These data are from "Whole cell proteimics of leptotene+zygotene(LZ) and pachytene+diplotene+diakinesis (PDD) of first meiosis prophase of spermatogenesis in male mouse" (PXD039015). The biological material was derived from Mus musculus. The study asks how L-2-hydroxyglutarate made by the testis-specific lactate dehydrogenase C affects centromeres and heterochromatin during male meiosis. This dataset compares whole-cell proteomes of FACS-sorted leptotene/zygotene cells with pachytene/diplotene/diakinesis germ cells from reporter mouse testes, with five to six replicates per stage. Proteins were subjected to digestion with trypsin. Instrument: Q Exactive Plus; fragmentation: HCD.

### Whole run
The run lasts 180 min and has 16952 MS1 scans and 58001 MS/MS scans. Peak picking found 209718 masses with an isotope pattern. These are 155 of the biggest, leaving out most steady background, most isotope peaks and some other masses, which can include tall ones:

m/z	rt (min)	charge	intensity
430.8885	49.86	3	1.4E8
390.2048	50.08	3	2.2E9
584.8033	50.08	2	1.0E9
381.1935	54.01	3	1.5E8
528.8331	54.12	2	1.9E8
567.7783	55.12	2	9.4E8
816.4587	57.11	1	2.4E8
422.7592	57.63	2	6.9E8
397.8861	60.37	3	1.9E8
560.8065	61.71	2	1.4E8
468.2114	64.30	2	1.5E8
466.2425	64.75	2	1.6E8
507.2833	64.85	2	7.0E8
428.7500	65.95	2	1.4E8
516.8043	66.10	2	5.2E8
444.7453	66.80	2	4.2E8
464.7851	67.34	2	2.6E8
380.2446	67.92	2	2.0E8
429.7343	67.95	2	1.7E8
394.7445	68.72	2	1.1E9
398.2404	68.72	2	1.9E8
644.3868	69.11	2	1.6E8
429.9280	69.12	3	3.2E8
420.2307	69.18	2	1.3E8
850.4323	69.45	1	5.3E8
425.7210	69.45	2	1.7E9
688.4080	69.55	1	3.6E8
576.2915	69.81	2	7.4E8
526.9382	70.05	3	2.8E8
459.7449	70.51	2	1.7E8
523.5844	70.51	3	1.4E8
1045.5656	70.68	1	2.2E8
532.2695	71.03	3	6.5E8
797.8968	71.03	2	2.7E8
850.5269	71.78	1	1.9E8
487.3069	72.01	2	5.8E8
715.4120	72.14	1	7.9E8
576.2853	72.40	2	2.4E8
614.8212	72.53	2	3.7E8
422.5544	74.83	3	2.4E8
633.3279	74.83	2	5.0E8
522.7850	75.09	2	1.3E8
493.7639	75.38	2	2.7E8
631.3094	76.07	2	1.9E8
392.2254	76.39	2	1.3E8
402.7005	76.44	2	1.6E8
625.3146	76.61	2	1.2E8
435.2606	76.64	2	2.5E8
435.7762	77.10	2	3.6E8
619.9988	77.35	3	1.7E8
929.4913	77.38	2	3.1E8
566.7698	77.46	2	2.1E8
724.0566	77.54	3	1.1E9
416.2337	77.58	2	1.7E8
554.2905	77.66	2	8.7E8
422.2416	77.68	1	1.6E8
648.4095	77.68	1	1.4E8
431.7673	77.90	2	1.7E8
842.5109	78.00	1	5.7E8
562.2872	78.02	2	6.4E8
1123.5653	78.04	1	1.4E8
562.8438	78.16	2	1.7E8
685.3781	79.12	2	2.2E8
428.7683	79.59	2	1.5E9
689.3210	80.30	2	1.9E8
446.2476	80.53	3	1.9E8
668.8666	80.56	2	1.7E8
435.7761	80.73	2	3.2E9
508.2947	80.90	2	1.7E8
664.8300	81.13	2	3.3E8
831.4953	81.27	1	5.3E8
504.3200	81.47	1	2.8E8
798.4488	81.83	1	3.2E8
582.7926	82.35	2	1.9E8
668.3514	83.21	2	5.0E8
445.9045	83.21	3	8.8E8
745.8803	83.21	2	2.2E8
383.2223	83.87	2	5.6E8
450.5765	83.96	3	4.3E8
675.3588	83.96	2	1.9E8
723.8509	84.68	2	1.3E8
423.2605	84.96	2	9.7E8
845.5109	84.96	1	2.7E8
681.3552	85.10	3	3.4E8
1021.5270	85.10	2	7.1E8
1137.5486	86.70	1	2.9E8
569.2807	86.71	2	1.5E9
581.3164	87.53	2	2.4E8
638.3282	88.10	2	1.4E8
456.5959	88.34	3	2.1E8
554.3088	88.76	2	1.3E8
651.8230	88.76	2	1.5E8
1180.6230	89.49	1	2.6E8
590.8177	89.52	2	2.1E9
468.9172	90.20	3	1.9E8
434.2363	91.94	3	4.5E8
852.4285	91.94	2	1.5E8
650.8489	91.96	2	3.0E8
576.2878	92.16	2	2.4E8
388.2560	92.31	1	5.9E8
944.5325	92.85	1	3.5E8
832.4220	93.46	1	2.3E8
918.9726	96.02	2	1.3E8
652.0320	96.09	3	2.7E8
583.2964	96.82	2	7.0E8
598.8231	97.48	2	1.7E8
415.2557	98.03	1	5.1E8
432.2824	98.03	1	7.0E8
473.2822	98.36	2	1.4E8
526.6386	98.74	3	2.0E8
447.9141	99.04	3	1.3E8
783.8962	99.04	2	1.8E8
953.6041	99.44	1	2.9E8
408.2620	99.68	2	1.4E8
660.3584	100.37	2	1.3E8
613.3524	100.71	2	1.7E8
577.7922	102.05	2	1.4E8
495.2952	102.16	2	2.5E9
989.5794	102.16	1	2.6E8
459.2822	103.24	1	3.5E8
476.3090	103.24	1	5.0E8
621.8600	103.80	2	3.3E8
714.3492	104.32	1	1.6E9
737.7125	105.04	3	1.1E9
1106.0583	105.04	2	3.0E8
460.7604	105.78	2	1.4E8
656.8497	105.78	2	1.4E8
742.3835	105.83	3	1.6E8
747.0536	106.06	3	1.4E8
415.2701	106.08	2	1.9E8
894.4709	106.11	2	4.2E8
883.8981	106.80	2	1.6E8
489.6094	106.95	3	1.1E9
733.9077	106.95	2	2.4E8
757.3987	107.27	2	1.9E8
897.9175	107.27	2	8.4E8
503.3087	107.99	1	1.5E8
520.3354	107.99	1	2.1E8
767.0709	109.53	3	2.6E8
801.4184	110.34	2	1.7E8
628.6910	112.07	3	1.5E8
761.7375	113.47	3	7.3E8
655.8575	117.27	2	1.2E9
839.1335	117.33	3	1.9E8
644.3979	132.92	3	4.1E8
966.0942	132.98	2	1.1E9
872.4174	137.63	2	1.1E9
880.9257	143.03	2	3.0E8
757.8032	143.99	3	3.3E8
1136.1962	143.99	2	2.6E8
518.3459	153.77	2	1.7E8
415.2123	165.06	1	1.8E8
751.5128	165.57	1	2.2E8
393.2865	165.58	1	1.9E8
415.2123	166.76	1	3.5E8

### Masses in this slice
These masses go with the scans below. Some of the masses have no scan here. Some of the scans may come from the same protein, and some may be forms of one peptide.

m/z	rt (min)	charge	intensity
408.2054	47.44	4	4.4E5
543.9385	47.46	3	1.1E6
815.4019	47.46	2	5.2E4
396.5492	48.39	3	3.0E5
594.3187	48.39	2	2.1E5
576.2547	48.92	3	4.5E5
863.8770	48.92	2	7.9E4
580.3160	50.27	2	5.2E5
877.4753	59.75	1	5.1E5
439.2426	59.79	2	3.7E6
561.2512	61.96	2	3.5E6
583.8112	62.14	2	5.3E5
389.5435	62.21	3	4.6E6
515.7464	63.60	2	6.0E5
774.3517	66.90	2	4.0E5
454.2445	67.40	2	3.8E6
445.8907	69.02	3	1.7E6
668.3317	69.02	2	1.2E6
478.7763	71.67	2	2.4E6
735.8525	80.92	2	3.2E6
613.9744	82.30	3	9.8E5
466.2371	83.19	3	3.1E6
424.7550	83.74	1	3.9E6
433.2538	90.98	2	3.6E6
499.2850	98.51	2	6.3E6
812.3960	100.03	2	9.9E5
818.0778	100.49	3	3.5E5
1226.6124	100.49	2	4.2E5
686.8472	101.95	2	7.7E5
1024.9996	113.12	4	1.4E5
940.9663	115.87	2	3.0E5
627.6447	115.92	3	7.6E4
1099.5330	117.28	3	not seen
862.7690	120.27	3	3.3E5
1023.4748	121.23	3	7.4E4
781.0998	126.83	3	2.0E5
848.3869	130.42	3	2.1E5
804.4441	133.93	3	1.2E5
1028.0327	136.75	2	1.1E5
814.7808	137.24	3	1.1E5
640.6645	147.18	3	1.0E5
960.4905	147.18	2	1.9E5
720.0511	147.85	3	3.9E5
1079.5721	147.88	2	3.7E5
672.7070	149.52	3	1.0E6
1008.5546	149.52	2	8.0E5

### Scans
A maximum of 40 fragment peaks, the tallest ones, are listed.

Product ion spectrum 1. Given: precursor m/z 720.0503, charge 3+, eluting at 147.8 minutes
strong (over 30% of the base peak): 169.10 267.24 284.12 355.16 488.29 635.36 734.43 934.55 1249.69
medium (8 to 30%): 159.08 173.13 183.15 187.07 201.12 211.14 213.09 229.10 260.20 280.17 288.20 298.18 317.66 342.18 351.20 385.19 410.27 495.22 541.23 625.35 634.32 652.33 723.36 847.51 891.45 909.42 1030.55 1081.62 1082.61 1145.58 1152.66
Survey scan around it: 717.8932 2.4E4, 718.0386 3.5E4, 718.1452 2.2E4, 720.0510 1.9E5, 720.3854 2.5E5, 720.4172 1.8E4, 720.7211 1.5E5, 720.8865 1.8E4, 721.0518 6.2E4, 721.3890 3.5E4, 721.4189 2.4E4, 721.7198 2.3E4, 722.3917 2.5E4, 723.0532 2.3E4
Annotation:
260.20: y2 +LK
488.29: y4 +PM
635.36: y5 +F
734.43: y6 +V
847.51: y7 +L
934.55: y8 +S
1081.62: y9 +F
1152.66: y10 +A
1249.69: y11 +P
625.35: y11++
187.07: b2 +GE
284.12: b3 +P
541.23: b6 +DAA
159.08: a2
169.10: int. AP
173.13: int. LS-CO
183.15: int. PL-CO
201.12: int. LS
211.14: int. PL
213.09: int. PD
229.10: int. PM
280.17: int. PLS-H2O
298.18: int. PLS
342.18: int. PML
355.16: int. PDAA
Suggested sequence: GEPDAAPLSAPAFSLVFPMLK (0.99)

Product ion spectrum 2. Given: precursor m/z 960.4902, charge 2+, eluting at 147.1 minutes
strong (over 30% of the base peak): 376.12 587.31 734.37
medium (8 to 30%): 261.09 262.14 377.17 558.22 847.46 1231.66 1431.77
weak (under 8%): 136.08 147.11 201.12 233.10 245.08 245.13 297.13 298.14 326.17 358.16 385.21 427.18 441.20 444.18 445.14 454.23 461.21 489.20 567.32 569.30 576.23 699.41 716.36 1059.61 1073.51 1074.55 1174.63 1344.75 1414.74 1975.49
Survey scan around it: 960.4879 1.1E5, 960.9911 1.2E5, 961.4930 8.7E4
Annotation:
147.11: y1 +K
262.14: y2 +D
377.17: y3 +D
587.31: y5 +PI
734.37: y6 +F
847.46: y7 +L
1059.61: y9 +VL
1174.63: y10 +D
1231.66: y11 +G
1344.75: y12 +L
1431.77: y13 +S
261.09: b2 +ME
376.12: b3 +D
489.20: b4 +L
576.23: b5 +S
1073.51: b10
569.30: y5-H2O
716.36: y6-H2O
1414.74: y13-NH3
558.22: b5-H2O
233.10: a2
461.21: a4
201.12: int. LS
245.08: int. ED
245.13: int. FP
326.17: int. PID
358.16: int. EDL
385.21: int. LGDV
441.20: int. PIDD
Suggested sequence: MEDLSLGDVLLFPIDDK (0.99)

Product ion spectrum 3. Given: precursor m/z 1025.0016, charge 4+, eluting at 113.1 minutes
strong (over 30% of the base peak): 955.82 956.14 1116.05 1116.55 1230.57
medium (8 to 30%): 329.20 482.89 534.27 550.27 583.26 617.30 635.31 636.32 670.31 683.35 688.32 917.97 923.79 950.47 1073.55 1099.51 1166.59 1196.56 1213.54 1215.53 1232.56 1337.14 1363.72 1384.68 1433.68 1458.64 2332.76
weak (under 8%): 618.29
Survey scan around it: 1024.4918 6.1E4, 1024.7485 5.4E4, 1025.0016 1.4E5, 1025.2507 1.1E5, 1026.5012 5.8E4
Annotation:
917.97: y16++
1116.05: y20++
1166.59: y21++ +T
1384.68: y25++
955.82: y26+++ +P
688.32: b6
1099.51: b10
550.27: b10++
1230.57: b11 +M
670.31: b6-H2O
1213.54: b11-NH3
534.27: int. PPPNQ
635.31: int. PPPNQT
1116.55: y20++ M+1
Suggested sequence: DKESLDPSNLMPPPNQTPSPDQPFTLSTSREESSIPR with an M+2 precursor (0.60)

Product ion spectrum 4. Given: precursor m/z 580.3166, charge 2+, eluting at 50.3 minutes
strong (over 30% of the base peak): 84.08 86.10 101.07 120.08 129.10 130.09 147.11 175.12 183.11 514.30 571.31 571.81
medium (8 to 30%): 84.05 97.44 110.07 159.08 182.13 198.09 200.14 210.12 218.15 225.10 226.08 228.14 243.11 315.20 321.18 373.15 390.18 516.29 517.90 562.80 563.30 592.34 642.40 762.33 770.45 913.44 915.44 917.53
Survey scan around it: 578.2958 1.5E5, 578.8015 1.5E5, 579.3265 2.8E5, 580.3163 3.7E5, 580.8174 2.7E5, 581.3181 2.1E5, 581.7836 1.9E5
Annotation:
147.11: y1 +K
514.30: y5
642.40: y6 +K
770.45: y7 +Q
917.53: y8 +F
516.29: y9++ +N
243.11: b2 +QN
390.18: b3 +F
129.10: y1-H2O
130.09: y1-NH3
225.10: b2-H2O
226.08: b2-NH3
373.15: b3-NH3
101.07: a1
571.31: precursor-H2O++
571.81: precursor-NH3++
84.05: imm(Q-NH3)
84.08: imm(K-NH3)
120.08: imm(F)
Suggested sequence: QNFQKPGNVK (0.99)

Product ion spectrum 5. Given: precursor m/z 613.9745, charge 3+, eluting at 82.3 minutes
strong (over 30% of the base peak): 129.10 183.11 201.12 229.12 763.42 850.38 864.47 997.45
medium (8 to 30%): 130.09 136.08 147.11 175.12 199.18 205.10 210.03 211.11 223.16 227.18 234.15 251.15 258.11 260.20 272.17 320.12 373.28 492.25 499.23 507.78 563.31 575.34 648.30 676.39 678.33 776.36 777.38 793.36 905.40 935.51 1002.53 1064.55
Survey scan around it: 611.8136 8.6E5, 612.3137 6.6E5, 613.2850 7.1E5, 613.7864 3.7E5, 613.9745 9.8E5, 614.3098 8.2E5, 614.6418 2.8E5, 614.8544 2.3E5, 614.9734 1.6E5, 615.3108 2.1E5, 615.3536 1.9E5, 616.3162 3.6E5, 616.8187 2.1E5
Annotation:
147.11: y1 +K
260.20: y2 +L
373.28: y3 +I
575.34: y5 +SD
676.39: y6 +T
763.42: y7 +S
864.47: y8 +T
935.51: y9 +A
1064.55: y10 +E
648.30: b6
776.36: b7 +Q
905.40: b8 +E
129.10: y1-H2O
130.09: y1-NH3
Suggested sequence: MKDSSVQEATSTSDILK (0.99)

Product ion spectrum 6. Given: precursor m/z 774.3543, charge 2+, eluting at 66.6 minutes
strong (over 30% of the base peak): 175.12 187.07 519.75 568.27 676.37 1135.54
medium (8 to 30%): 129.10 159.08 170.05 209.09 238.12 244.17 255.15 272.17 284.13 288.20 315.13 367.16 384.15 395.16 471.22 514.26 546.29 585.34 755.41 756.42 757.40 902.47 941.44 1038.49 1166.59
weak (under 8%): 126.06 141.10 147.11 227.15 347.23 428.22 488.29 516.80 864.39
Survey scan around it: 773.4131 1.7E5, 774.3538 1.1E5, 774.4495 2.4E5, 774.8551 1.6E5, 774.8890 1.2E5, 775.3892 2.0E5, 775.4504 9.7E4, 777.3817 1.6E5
Annotation:
175.12: y1 +R
272.17: y2 +P
941.44: y8
471.22: y8++
1038.49: y9 +P
519.75: y9++
1135.54: y10 +P
568.27: y10++
284.13: b3 +EPG
255.15: y2-NH3
209.09: b2-H2O
395.16: b4-H2O
159.08: int. GE-CO
187.07: int. GE
315.13: int. GEQ
Suggested sequence: EPGEPPPGEQEEPR (0.90)

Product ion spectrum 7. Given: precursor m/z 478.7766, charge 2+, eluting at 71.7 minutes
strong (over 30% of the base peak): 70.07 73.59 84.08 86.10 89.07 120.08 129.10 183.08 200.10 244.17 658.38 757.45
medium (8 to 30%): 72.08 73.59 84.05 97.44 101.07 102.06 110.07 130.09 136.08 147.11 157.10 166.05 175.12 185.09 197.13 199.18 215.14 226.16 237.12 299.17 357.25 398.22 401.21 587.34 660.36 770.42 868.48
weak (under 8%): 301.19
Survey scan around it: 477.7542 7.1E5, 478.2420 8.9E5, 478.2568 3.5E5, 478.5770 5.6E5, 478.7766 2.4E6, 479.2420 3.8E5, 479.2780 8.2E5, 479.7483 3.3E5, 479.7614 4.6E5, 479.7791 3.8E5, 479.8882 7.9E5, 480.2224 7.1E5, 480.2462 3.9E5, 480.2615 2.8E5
Annotation:
147.11: y1 +K
244.17: y2 +P
357.25: y3 +L
587.34: y5 +TE
658.38: y6 +A
757.45: y7 +V
200.10: b2 +AQ
299.17: b3 +V
129.10: y1-H2O
130.09: y1-NH3
226.16: y2-H2O
868.48: y8-NH3
183.08: b2-NH3
401.21: int. VATE
70.07: imm(P)
72.08: imm(V)
84.05: imm(E-H2O)
84.08: imm(K-NH3)
86.10: imm(L/I)
101.07: imm(Q)
102.06: imm(E)
Suggested sequence: AQVATELPK (0.99)

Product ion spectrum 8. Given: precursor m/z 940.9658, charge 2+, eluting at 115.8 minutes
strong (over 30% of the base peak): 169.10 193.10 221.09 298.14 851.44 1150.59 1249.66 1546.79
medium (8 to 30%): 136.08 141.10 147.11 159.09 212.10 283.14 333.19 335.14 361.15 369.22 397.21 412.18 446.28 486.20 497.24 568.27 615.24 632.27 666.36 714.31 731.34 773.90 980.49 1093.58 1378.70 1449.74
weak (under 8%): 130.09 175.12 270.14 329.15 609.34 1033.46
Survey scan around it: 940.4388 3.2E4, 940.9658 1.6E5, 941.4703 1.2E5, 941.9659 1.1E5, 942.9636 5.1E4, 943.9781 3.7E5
Annotation:
147.11: y1 +K
333.19: y2 +W
446.28: y3 +L
609.34: y4 +Y
666.36: y5 +G
851.44: y7 +GQ
980.49: y8 +E
1093.58: y9 +L
1150.59: y10 +G
1249.66: y11 +V
1378.70: y12 +E
1449.74: y13 +A
1546.79: y14 +P
773.90: y14++
221.09: b2 +GY
335.14: b3 +N
632.27: b6 +PAE
731.34: b7 +V
130.09: y1-NH3
486.20: b5-NH3
615.24: b6-NH3
714.31: b7-NH3
193.10: a2
141.10: int. PA-CO
169.10: int. PA
212.10: int. NP
283.14: int. NPA
298.14: int. PAE
397.21: int. PAEV
412.18: int. NPAE
136.08: imm(Y)
159.09: imm(W)
Suggested sequence: GYNPAEVGLEGQGYLWK (0.99)

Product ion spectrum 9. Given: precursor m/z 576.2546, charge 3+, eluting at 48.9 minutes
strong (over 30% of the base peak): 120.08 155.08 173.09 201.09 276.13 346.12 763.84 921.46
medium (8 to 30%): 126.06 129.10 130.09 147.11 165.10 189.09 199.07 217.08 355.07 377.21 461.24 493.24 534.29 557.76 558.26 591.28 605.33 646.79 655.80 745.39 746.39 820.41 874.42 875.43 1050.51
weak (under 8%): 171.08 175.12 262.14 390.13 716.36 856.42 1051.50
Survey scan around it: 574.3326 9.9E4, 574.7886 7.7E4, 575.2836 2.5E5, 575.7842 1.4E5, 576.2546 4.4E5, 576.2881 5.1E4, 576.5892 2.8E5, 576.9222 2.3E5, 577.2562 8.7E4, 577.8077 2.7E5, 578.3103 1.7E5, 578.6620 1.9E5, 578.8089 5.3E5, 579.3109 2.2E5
Annotation:
147.11: y1 +K
262.14: y2 +D
534.29: y5 +GSK
605.33: y6 +A
820.41: y8 +SQ
921.46: y9 +T
461.24: y9++
1050.51: y10 +E
591.28: y11++ +M
655.80: y12++ +E
763.84: y14++ +SE
201.09: b2 +AE
129.10: y1-H2O
130.09: y1-NH3
716.36: y7-NH3
646.79: y12-H2O++
173.09: a2
171.08: int. TS-H2O
189.09: int. TS
199.07: int. ES-H2O
217.08: int. ES
346.12: int. ESE
390.13: int. EEM
Suggested sequence: AESEEMETSQAGSKDK (0.99)

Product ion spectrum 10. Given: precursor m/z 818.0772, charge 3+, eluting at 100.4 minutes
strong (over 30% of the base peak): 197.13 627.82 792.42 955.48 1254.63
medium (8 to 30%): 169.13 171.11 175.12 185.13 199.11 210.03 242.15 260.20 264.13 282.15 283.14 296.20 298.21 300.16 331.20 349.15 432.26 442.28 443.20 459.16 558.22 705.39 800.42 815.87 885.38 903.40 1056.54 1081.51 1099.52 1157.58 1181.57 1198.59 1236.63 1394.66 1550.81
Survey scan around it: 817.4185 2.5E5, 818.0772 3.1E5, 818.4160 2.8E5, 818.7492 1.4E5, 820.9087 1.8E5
Annotation:
175.12: y1 +R
432.26: y4 +SGI
705.39: y7 +SSV
792.42: y8 +S
955.48: y9 +Y
1056.54: y10 +T
1157.58: y11 +T
1254.63: y12 +P
627.82: y12++
349.15: b3 +QGY
903.40: b9
1099.52: b11 +PV
1198.59: b12 +V
1236.63: y12-H2O
885.38: b9-H2O
1081.51: b11-H2O
1181.57: b12-NH3
169.13: int. PV-CO
171.11: int. GI
197.13: int. PV
199.11: int. TP
282.15: int. PTT-H2O
283.14: int. PAN
296.20: int. PVV
300.16: int. PTT
Suggested sequence: QGYPANNGTPVVPTTYSSSVSGIR (0.90)

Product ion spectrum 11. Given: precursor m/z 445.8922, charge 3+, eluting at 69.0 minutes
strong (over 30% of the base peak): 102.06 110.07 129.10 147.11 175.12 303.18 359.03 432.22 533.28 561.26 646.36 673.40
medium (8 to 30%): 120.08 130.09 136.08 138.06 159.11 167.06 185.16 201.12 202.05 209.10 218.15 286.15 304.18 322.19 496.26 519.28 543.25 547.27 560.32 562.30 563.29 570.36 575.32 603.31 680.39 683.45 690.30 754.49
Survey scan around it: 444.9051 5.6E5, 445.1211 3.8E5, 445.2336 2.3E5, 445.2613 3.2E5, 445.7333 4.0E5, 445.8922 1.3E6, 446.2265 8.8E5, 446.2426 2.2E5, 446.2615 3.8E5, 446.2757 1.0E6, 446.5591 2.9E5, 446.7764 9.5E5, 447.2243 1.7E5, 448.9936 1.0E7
Annotation:
175.12: y1 +R
303.18: y2 +Q
432.22: y3 +E
561.26: y4 +E
575.32: b5
646.36: b6 +A
286.15: y2-NH3
543.25: y4-H2O
102.06: imm(E)
120.08: imm(F)
Suggested sequence: KLFADAEEEQR (0.99)
Probably co-isolated: HAIPNLVK (2+, m/z 446.28): y1 147.11, b2 209.10, b3 322.19, b5 533.28, y5 570.36, y6 683.45, y7 754.49

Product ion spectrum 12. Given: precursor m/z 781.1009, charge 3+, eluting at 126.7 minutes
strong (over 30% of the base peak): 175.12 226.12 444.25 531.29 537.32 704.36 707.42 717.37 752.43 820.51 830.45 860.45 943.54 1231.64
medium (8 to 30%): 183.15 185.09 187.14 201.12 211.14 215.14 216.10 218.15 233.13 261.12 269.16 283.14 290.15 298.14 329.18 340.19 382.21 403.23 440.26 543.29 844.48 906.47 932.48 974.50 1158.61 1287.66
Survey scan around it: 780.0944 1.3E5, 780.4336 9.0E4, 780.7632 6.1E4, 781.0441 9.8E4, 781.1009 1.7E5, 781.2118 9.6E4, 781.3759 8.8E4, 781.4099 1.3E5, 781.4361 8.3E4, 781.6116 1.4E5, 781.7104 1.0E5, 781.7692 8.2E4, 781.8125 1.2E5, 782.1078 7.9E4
Annotation:
175.12: y1 +R
290.15: y2 +D
403.23: y3 +L
531.29: y4 +Q
717.37: y5 +W
830.45: y6 +L
943.54: y7 +L
844.48: b8
211.14: b2-NH3
329.18: int. SQL
340.19: int. PIE
Suggested sequence: VKTSTVDLPIESQLLWQLDR (0.99)

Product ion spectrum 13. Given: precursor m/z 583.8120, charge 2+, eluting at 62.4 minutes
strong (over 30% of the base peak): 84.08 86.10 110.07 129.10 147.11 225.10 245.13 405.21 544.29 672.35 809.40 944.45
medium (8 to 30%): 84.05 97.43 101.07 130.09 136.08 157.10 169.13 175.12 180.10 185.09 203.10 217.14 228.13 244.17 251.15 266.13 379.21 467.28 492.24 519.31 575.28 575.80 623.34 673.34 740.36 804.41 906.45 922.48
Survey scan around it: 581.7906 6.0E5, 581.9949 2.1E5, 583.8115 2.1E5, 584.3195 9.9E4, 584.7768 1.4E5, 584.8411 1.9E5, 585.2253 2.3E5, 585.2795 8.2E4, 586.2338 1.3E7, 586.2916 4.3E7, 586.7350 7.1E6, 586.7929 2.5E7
Annotation:
175.12: y1 +R
544.29: y6
672.35: y7 +Q
809.40: y8 +H
405.21: y8++
245.13: b2 +IM
623.34: b5 +IHQ
217.14: a2
157.10: int. PS-CO
185.09: int. PS
251.15: int. IH
266.13: int. HQ
379.21: int. IHQ
84.05: imm(Q-NH3)
86.10: imm(L/I)
101.07: imm(Q)
110.07: imm(H)
Suggested sequence: IMIHQPSGGAR (0.99)

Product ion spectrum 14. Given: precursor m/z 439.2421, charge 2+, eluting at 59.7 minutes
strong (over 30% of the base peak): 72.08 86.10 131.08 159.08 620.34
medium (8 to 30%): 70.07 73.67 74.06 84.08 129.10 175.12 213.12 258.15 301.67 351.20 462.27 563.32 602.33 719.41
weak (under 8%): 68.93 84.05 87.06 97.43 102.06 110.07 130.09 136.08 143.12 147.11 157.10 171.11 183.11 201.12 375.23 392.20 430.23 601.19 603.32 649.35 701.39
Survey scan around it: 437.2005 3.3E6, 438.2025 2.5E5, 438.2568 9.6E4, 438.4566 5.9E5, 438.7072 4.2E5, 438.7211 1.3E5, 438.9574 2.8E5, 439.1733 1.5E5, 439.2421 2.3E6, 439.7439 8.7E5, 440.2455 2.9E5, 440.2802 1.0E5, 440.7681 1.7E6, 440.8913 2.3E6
Annotation:
175.12: y1 +R
375.23: y3 +SL
462.27: y4 +S
563.32: y5 +T
620.34: y6 +G
719.41: y7 +V
159.08: b2 +SA
258.15: b3 +V
602.33: y6-H2O
301.67: y6-H2O++
701.39: y7-H2O
351.20: y7-H2O++
131.08: a2
129.10: int. VG-CO
143.12: int. AV-CO
157.10: int. VG
171.11: int. AV
183.11: int. SL-H2O
201.12: int. SL
72.08: imm(V)
74.06: imm(T)
86.10: imm(L/I)
Suggested sequence: SAVGTSSLR (0.99)

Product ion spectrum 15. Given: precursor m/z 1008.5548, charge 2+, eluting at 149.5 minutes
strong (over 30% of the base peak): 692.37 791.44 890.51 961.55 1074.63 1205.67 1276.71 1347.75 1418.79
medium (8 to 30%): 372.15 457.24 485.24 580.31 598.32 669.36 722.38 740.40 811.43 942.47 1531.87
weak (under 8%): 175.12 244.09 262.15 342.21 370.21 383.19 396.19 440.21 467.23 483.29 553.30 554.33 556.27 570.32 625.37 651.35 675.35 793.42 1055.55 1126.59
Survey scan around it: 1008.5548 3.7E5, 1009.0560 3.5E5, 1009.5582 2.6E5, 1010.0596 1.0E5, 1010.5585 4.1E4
Annotation:
175.12: y1 +R
262.15: y2 +S
692.37: y6
791.44: y7 +V
890.51: y8 +V
961.55: y9 +A
1074.63: y10 +I
1205.67: y11 +M
1276.71: y12 +A
1347.75: y13 +A
1418.79: y14 +A
1531.87: y15 +L
244.09: b3 +DAG
372.15: b5 +AG
485.24: b6 +L
598.32: b7 +L
669.36: b8 +A
740.40: b9 +A
811.43: b10 +A
942.47: b11 +M
1055.55: b12 +I
1126.59: b13 +A
675.35: y6-NH3
467.23: b6-H2O
580.31: b7-H2O
651.35: b8-H2O
722.38: b9-H2O
793.42: b10-H2O
457.24: a6
570.32: a7
Suggested sequence: DAGAGLLAAAMIAVVPGYISR (0.99)

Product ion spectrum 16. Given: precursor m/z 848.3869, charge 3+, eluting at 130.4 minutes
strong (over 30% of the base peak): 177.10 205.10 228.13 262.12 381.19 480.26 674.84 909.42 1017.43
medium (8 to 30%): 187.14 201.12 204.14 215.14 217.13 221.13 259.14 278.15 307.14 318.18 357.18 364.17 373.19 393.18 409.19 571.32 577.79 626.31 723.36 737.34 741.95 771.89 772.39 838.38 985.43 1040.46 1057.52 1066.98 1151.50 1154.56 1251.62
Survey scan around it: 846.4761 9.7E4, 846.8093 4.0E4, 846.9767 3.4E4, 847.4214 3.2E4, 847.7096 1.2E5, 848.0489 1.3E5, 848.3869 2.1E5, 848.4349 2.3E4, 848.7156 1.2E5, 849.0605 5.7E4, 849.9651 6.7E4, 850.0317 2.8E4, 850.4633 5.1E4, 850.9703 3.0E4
Annotation:
278.15: y2 +MK
393.18: y3 +D
737.34: y7
838.38: y8 +T
909.42: y9 +A
1040.46: y10 +M
228.13: b2 +VQ
357.18: b3 +E
1151.50: y11-NH3
Suggested sequence: VQEETTLVDDPFQMATGGMVDMK with an M+1 precursor (0.50); VQEETTLVDDPFQ[+0.9840]MATGGMVDMK (0.40)

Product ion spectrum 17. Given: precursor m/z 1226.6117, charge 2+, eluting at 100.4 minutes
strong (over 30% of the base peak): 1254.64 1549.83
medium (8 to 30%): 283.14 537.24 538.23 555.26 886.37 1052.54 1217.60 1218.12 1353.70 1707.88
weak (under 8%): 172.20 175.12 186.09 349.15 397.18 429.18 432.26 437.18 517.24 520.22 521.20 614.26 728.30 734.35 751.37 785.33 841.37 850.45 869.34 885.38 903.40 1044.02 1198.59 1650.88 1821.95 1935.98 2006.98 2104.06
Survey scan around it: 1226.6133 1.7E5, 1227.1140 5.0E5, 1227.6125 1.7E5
The same neutral mass as scan 10, in a different charge state and at about the same time. Shared peaks include scan 10's b3, b9, b12, y1, y4 and y12.
Annotation:
175.12: y1 +R
432.26: y4 +SGI
1254.64: y12
1353.70: y13 +V
1549.83: y15 +PV
1650.88: y16 +T
1707.88: y17 +G
1821.95: y18 +N
1935.98: y19 +N
2104.06: y21 +PA
1052.54: y21++
186.09: b2 +QG
349.15: b3 +Y
517.24: b5 +PA
903.40: b9
1198.59: b12 +PVV
1044.02: y21-NH3++
429.18: b4-NH3
614.26: b6-NH3
728.30: b7-NH3
785.33: b8-NH3
885.38: b9-H2O
886.37: b9-NH3
1217.60: precursor-H2O++
283.14: int. PAN
397.18: int. PANN
555.26: int. PANNGT
Suggested sequence: QGYPANNGTPVVPTTYSSSVSGIR (0.99)

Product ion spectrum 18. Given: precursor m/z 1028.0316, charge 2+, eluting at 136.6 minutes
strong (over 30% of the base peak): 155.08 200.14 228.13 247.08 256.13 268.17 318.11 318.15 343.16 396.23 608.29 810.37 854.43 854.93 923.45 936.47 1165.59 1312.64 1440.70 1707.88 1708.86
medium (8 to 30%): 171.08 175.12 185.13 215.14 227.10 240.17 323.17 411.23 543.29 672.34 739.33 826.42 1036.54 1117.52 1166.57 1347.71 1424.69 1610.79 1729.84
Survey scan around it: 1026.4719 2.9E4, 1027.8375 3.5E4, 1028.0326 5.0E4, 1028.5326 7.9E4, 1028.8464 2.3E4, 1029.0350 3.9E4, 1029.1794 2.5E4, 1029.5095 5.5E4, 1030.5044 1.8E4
Annotation:
608.29: y6
739.33: y7 +M
810.37: y8 +A
923.45: y9 +I
1036.54: y10 +I
1165.59: y11 +E
1312.64: y12 +F
1440.70: y13 +Q
1610.79: y15 +GI
1707.88: y16 +P
854.43: y16++
185.13: b2 +AL
268.17: int. PGI
318.15: int. YPG
396.23: int. PGIQ
543.29: int. PGIQF
672.34: int. PGIQFE
854.93: y16++ M+1
Suggested sequence: ALYPGIQFEIIAMSTTGDK (0.99)

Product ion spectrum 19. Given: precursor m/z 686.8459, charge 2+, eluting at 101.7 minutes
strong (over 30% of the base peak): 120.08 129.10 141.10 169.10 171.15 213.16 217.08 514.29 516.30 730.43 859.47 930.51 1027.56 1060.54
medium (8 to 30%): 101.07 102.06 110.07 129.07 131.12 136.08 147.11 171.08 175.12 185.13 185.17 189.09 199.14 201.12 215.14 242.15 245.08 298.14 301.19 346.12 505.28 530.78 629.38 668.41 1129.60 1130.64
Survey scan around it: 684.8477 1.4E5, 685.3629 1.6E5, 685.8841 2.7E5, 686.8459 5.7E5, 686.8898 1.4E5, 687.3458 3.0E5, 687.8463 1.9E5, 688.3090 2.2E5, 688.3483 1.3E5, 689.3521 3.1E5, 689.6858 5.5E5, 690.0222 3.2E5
Annotation:
175.12: y1 +R
516.30: y4 +PLM
629.38: y5 +L
730.43: y6 +T
859.47: y7 +E
930.51: y8 +A
1027.56: y9 +P
514.29: y9++
217.08: b2 +TD
346.12: b3 +E
505.28: y9-H2O++
189.09: a2
141.10: int. PA-CO
169.10: int. PA
215.14: int. TL
245.08: int. DE
298.14: int. EPA
102.06: imm(E)
Suggested sequence: TDEPAETLPLMR (0.99)

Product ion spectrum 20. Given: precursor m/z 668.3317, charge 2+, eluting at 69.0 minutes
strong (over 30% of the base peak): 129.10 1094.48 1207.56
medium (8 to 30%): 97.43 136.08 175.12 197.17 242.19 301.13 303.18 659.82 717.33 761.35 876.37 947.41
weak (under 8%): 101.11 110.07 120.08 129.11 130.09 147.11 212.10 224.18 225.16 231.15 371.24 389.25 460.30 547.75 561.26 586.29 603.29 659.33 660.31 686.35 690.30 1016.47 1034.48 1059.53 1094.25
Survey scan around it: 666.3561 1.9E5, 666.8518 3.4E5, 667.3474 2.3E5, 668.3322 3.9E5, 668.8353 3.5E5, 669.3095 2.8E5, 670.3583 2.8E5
The same neutral mass as scan 11, in a different charge state and at about the same time. Recurring here: that scan's y1, y2 and y4.
Annotation:
175.12: y1 +R
303.18: y2 +Q
561.26: y4 +EE
690.30: y5 +E
761.35: y6 +A
876.37: y7 +D
947.41: y8 +A
1094.48: y9 +F
1207.56: y10 +L
242.19: b2 +KL
389.25: b3 +F
460.30: b4 +A
224.18: b2-H2O
225.16: b2-NH3
371.24: b3-H2O
1016.47: b9-NH3
101.11: a1
659.82: precursor-NH3++
120.08: imm(F)
129.11: imm(R)
Suggested sequence: KLFADAEEEQR (0.99)

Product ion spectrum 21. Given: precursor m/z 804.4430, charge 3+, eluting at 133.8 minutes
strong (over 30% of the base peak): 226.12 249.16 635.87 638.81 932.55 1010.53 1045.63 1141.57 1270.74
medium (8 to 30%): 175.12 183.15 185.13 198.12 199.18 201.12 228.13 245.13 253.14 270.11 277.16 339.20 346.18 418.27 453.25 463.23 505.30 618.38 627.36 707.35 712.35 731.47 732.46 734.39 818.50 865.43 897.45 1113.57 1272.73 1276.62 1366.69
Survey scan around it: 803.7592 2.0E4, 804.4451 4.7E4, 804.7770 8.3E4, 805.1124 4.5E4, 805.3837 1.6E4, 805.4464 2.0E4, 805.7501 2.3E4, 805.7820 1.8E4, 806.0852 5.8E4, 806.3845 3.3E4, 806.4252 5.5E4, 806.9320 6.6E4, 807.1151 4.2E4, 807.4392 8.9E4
Annotation:
418.27: y4
505.30: y5 +S
618.38: y6 +L
731.47: y7 +L
818.50: y8 +S
932.55: y9 +N
1045.63: y10 +L
1270.74: y12 +PQ
635.87: y12++
277.16: b2 +YL
897.45: b8
1010.53: b9 +L
1141.57: b10 +M
1366.69: b12 +PQ
201.12: y4-NH3++
627.36: y12-NH3++
346.18: b3-H2O
249.16: a2
198.12: int. PQ-CO
226.12: int. PQ
228.13: int. LN
245.13: int. LM
339.20: int. PQL
453.25: int. PQLN
707.35: int. PDHLLM
Suggested sequence: YLSAPDHLLMPQLNSLLSATVK (0.99)

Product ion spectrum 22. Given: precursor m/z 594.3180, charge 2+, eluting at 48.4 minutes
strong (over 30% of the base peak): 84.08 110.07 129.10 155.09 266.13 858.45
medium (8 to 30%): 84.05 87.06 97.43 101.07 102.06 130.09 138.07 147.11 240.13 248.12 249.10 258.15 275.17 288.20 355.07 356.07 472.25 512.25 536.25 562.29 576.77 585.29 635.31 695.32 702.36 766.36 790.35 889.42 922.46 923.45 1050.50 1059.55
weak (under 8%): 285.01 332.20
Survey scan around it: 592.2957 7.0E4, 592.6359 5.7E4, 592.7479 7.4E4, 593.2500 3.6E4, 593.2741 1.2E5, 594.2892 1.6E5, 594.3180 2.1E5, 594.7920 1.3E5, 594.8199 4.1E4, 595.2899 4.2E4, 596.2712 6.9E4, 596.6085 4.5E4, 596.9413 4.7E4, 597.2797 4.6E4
Annotation:
147.11: y1 +K
275.17: y2 +Q
790.35: y6
889.42: y7 +V
1059.55: y9 +GI
129.10: y1-H2O
130.09: y1-NH3
258.15: y2-NH3
512.25: b9-H2O++
84.05: imm(E-H2O)
84.08: imm(K-NH3)
101.07: imm(Q)
102.06: imm(E)
Suggested sequence: KGIVEQEEQK (0.90)

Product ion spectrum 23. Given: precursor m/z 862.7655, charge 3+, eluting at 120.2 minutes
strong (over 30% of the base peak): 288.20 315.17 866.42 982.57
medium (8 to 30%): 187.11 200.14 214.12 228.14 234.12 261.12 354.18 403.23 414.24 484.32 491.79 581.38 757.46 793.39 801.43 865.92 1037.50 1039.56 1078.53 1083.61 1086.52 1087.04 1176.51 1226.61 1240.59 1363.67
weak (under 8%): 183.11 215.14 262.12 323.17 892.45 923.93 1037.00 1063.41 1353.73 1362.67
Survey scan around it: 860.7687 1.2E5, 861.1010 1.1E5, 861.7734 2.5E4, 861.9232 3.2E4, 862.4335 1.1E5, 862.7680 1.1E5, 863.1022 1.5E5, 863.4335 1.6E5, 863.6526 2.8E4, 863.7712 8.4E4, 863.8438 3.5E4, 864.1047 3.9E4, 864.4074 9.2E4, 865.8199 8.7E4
Annotation:
288.20: y2 +IR
403.23: y3 +D
801.43: y7
1226.61: y10 +FN[+0.9840]Y
1363.67: y11 +H
866.42: y15++
923.93: y16++ +D
1037.50: y18++ +NL
1087.04: y19++ +V
187.11: b2 +SV
315.17: b3 +Q
414.24: b4 +V
1078.53: y19-NH3++
200.14: int. VQ-CO
214.12: int. VN
228.14: int. VQ
261.12: int. YP
Suggested sequence: SVQVVNLDPAAEHFN[+0.9840]YPVMADIR (0.35); SVQVVN[+0.9840]LDPAAEHFNYPVMADIR (0.20); SVQVVNLDPAAEHFNYPVMADIR with an M+1 precursor (0.15)

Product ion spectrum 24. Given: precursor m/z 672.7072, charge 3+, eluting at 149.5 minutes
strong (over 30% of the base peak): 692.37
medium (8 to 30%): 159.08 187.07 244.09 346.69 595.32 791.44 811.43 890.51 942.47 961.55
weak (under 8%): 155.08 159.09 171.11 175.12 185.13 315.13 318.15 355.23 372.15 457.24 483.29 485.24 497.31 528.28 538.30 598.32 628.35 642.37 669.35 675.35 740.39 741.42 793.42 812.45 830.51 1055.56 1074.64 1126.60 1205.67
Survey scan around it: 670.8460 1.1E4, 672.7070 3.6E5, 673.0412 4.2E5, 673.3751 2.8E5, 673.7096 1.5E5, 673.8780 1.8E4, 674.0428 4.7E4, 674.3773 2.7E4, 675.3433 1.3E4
Same neutral mass as scan 15, in a different charge state and at about the same time. Shared peaks include that scan's b13, y1, y6, y7, y8, y9, y10 and y11.
Annotation:
175.12: y1 +R
538.30: y4 +YIS
595.32: y5 +G
692.37: y6 +P
346.69: y6++
791.44: y7 +V
890.51: y8 +V
961.55: y9 +A
1074.64: y10 +I
1205.67: y11 +M
187.07: b2 +DA
244.09: b3 +G
315.13: b4 +A
372.15: b5 +G
485.24: b6 +L
598.32: b7 +L
740.39: b9 +AA
811.43: b10 +A
942.47: b11 +M
1055.56: b12 +I
1126.60: b13 +A
675.35: y6-NH3
793.42: b10-H2O
159.08: a2
457.24: a6
155.08: int. PG
171.11: int. GL
185.13: int. LA
318.15: int. PGY
355.23: int. AGLL
Suggested sequence: DAGAGLLAAAMIAVVPGYISR (0.99)

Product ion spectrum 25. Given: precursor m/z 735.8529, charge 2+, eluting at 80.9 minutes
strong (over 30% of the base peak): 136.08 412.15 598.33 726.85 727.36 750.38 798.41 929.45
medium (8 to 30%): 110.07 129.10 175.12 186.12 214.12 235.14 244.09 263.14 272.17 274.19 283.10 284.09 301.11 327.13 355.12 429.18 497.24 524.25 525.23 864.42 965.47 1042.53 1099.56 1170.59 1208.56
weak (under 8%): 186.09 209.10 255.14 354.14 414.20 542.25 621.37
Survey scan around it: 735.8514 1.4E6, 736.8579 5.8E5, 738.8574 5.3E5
Annotation:
175.12: y1 +R
272.17: y2 +P
598.33: y6
727.36: y7 +E
798.41: y8 +A
929.45: y9 +M
1042.53: y10 +I
1099.56: y11 +G
1170.59: y12 +A
186.09: b2 +QG
301.11: b3 +D
429.18: b5 +AG
542.25: b6 +I
255.14: y2-NH3
283.10: b3-H2O
284.09: b3-NH3
354.14: b4-H2O
355.12: b4-NH3
412.15: b5-NH3
524.25: b6-H2O
525.23: b6-NH3
726.85: precursor-H2O++
244.09: int. GDA
Suggested sequence: QGDAGIMAEPASAPR (0.90)

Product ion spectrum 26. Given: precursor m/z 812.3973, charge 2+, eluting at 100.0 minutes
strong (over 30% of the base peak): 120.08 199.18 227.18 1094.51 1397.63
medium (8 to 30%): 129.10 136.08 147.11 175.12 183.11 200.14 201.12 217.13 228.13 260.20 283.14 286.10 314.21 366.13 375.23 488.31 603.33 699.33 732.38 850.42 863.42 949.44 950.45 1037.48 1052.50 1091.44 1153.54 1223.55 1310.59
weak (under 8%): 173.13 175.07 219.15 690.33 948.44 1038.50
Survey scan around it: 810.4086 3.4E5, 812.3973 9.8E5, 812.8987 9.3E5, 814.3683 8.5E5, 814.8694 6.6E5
Annotation:
147.11: y1 +K
260.20: y2 +L
375.23: y3 +D
488.31: y4 +I
603.33: y5 +D
732.38: y6 +E
863.42: y7 +M
950.45: y8 +S
1037.48: y9 +S
1094.51: y10 +G
1223.55: y11 +E
1310.59: y12 +S
1397.63: y13 +S
227.18: b2 +LL
314.21: b3 +S
129.10: y1-H2O
199.18: a2
173.13: int. LS-CO
175.07: int. SS
183.11: int. LS-H2O
201.12: int. LS
Suggested sequence: LLSSEGSSMEDIDLK (0.99)

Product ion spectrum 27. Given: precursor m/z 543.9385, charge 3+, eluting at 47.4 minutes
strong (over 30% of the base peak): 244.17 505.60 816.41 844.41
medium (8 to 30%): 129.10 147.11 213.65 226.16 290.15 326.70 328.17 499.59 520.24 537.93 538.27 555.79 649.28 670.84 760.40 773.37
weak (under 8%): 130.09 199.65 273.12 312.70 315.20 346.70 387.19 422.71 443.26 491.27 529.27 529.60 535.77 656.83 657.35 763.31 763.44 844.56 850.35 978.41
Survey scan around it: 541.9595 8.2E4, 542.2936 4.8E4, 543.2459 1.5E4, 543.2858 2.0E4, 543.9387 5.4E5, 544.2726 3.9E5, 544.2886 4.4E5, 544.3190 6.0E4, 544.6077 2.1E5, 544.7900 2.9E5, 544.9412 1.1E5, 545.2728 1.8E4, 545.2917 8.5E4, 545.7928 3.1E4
Annotation:
290.15: y2 +RD
520.24: y4 +TE
649.28: y5 +E
850.35: y7 +SN
978.41: y9 +GA
213.65: b3++ +LRR
326.70: b5++ +PE
491.27: b9++
555.79: b10++ +E
670.84: b12++ +TE
273.12: y2-NH3
346.70: b6-NH3++
537.93: precursor-H2O+++
538.27: precursor-NH3+++
Suggested sequence: LRRPEGASNETERD (0.99)

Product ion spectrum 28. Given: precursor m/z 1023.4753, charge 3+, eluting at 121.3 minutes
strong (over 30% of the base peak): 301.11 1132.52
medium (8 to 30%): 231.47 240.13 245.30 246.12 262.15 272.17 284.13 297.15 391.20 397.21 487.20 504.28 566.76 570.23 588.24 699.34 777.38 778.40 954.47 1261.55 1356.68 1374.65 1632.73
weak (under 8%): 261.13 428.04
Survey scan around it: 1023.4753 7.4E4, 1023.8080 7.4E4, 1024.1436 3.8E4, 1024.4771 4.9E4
Annotation:
262.15: y2 +SR
391.20: y3 +E
504.28: y4 +L
777.38: y7 +GSE
1132.52: y10 +PEE
566.76: y10++
1261.55: y11 +E
1374.65: y12 +L
1632.73: y16
301.11: b3 +DGQ
487.20: b4 +W
588.24: b5 +T
570.23: b5-H2O
240.13: int. PAA
284.13: int. PDA
397.21: int. PDAL
Suggested sequence: DGQWTPDALPAAAAAGGGSLEPEEGSELESR (0.90)

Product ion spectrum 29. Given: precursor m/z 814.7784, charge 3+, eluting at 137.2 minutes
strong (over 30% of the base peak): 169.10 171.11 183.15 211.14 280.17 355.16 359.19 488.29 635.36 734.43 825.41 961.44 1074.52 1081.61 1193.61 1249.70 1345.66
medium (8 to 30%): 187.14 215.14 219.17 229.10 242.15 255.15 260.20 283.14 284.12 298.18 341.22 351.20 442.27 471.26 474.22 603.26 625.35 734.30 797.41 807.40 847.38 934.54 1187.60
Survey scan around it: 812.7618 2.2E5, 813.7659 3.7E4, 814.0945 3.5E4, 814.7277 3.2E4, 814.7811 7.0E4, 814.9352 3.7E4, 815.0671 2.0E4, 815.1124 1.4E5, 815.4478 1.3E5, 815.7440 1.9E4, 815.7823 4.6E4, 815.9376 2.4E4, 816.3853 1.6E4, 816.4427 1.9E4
Compared with scan 1, the neutral mass is about 284.18 Da heavier. Shared peaks include scan 1's y2, y4, y5, y6, y8, y9, y11 and y11++. Moved by the same mass: scan 1's b2 to 471.26 (b5 here), b6 to 825.41 (b9 here).
Annotation:
260.20: y2 +LK
488.29: y4 +PM
635.36: y5 +F
734.43: y6 +V
934.54: y8 +SL
1081.61: y9 +F
1249.70: y11 +PA
625.35: y11++
471.26: b5
825.41: b9
1193.61: b13
807.40: b9-H2O
797.41: a9
169.10: int. AP
183.15: int. PL-CO
211.14: int. PL
229.10: int. PM
280.17: int. PLS-H2O
284.12: int. GEP
298.18: int. PLS
355.16: int. PDAA
Suggested sequence: VGKGEPDAAPLSAPAFSLVFPMLK (0.90)

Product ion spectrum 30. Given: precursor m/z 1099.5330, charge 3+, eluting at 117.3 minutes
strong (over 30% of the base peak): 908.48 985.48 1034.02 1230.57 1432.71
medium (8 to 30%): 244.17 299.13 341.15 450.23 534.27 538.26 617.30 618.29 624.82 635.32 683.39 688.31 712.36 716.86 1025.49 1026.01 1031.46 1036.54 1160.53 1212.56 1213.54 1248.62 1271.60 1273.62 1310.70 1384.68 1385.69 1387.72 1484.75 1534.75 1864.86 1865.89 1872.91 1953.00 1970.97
Annotation:
450.23: y4
908.48: y8
1036.54: y9 +Q
1248.62: y11 +PD
624.82: y11++
1432.71: y13 +PS
716.86: y13++
1872.91: y17
985.48: y18++ +P
1034.02: y19++ +P
688.31: b6
1230.57: b11
1864.86: b17
1025.49: y19-NH3++
1212.56: b11-H2O
1213.54: b11-NH3
299.13: int. PSN
341.15: int. PDQ
534.27: int. PPPNQ
538.26: int. PPNQT
635.32: int. PPPNQT
Suggested sequence: DKESLDPSNLMPPPNQTPSPDQPFTLSTSR (0.90)

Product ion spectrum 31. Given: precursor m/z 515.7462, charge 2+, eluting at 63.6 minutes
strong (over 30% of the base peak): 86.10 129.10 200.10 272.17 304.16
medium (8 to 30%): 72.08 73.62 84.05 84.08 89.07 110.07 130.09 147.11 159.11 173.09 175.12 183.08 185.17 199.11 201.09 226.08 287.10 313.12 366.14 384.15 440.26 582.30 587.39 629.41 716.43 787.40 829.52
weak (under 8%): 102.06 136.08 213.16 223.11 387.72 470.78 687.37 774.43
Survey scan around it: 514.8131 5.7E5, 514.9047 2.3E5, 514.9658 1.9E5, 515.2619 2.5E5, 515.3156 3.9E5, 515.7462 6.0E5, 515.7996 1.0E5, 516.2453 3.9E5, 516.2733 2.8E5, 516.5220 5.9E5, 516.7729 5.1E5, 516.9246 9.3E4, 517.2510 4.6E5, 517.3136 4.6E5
Annotation:
175.12: y1 +R
304.16: y2 +E
787.40: y7
226.08: b2-H2O
313.12: b3-H2O
384.15: b4-H2O
102.06: a1
84.05: imm(E-H2O)
86.10: imm(L/I)
Suggested sequence: ENSAIPDER (0.90)

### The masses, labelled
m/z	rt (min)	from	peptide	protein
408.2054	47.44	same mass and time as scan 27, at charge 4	LRRPEGASNETERD	Pex14
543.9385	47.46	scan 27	LRRPEGASNETERD	Pex14
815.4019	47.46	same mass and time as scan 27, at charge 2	LRRPEGASNETERD	Pex14
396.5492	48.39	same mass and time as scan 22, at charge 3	KGIVEQEEQK	Splicing factor C9orf78 homolog (Q3TQI7)
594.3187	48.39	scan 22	KGIVEQEEQK	Splicing factor C9orf78 homolog (Q3TQI7)
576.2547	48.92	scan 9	AESEEMETSQAGSKDK	Hspa4
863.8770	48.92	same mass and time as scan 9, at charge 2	AESEEMETSQAGSKDK	Hspa4
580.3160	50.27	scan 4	QNFQKPGNVK	Apoo
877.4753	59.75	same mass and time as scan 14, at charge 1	SAVGTSSLR	Hmbs
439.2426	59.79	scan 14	SAVGTSSLR	Hmbs
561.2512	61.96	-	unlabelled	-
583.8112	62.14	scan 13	IMIHQPSGGAR	Clpp
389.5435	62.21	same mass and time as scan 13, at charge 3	IMIHQPSGGAR	Clpp
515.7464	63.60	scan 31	ENSAIPDER	Mark3
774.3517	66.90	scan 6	EPGEPPPGEQEEPR	Uncharacterized protein C9orf40 homolog (Q8VCE4)
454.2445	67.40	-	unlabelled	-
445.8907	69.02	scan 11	KLFADAEEEQR	Nsf
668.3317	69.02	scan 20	KLFADAEEEQR	Nsf
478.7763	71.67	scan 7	AQVATELPK	Chd1l
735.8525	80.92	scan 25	QGDAGIMAEPASAPR	Uncharacterized protein C9orf40 homolog (Q8VCE4)
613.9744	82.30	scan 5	MKDSSVQEATSTSDILK	Srrm1
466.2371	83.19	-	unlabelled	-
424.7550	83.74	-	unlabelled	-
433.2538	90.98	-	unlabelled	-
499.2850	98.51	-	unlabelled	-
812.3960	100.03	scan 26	LLSSEGSSMEDIDLK	Chd1l
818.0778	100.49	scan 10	QGYPANNGTPVVPTTYSSSVSGIR	Small ribosomal subunit protein eS10 (A0A3B2W864)
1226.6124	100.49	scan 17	QGYPANNGTPVVPTTYSSSVSGIR	Small ribosomal subunit protein eS10 (A0A3B2W864)
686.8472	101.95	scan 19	TDEPAETLPLMR	Rad18
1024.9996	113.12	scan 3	DKESLDPSNLMPPPNQTPSPDQPFTLSTSREESSIPR with an M+2 precursor (uncertain)	Hccs, if the peptide is right
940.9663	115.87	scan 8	GYNPAEVGLEGQGYLWK	Eif2b5
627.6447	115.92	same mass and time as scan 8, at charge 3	GYNPAEVGLEGQGYLWK	Eif2b5
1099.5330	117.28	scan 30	DKESLDPSNLMPPPNQTPSPDQPFTLSTSR	Hccs
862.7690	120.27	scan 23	SVQVVNLDPAAEHFN[+0.9840]YPVMADIR (only a guess)	Gpn3, if the peptide is right
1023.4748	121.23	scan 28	DGQWTPDALPAAAAAGGGSLEPEEGSELESR	Chd1l
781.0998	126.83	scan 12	VKTSTVDLPIESQLLWQLDR	a variant or close relative of Hspa4
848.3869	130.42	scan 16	VQEETTLVDDPFQMATGGMVDMK with an M+1 precursor (uncertain)	Splicing factor C9orf78 homolog (Q3TQI7)
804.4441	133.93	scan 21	YLSAPDHLLMPQLNSLLSATVK	Cog6
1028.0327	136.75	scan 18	ALYPGIQFEIIAMSTTGDK	Hmbs
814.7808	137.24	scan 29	VGKGEPDAAPLSAPAFSLVFPMLK	Gcn1
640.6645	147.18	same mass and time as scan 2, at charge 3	MEDLSLGDVLLFPIDDK	Chd1l
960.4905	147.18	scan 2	MEDLSLGDVLLFPIDDK	Chd1l
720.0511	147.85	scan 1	GEPDAAPLSAPAFSLVFPMLK	Gcn1
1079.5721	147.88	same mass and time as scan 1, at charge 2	GEPDAAPLSAPAFSLVFPMLK	Gcn1
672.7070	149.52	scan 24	DAGAGLLAAAMIAVVPGYISR	Stt3a
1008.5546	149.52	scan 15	DAGAGLLAAAMIAVVPGYISR	Stt3a

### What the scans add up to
- Scans 1 and 29: 2 peptides of Stalled ribosome sensor GCN1 (Gcn1, E9PVA8). These scans cover residues 963-986 of its 2671 residues.
- Scans 2, 7, 26 and 28: 4 peptides of Chromodomain-helicase-DNA-binding protein 1-like (Chd1l, Q9CXF7). These scans cover residues 258-266, 519-533, 541-571 and 777-793 of its 900 residues.
- Scans 6 and 25: 2 peptides of Uncharacterized protein C9orf40 homolog (Q8VCE4). These scans cover residues 44-58 and 76-89 of its 163 residues.
- Scans 9 and 12: 2 peptides of Heat shock 70 kDa protein 4 (Hspa4, Q61316) or of its close relatives.
- Scans 14 and 18: 2 peptides of Porphobilinogen deaminase (Hmbs, P22907). These scans cover residues 44-62 and 141-149 of its 361 residues.
- Scans 16 and 22: 2 peptides of Splicing factor C9orf78 homolog (Q3TQI7). These scans cover residues 58-80 and 127-136 of its 289 residues.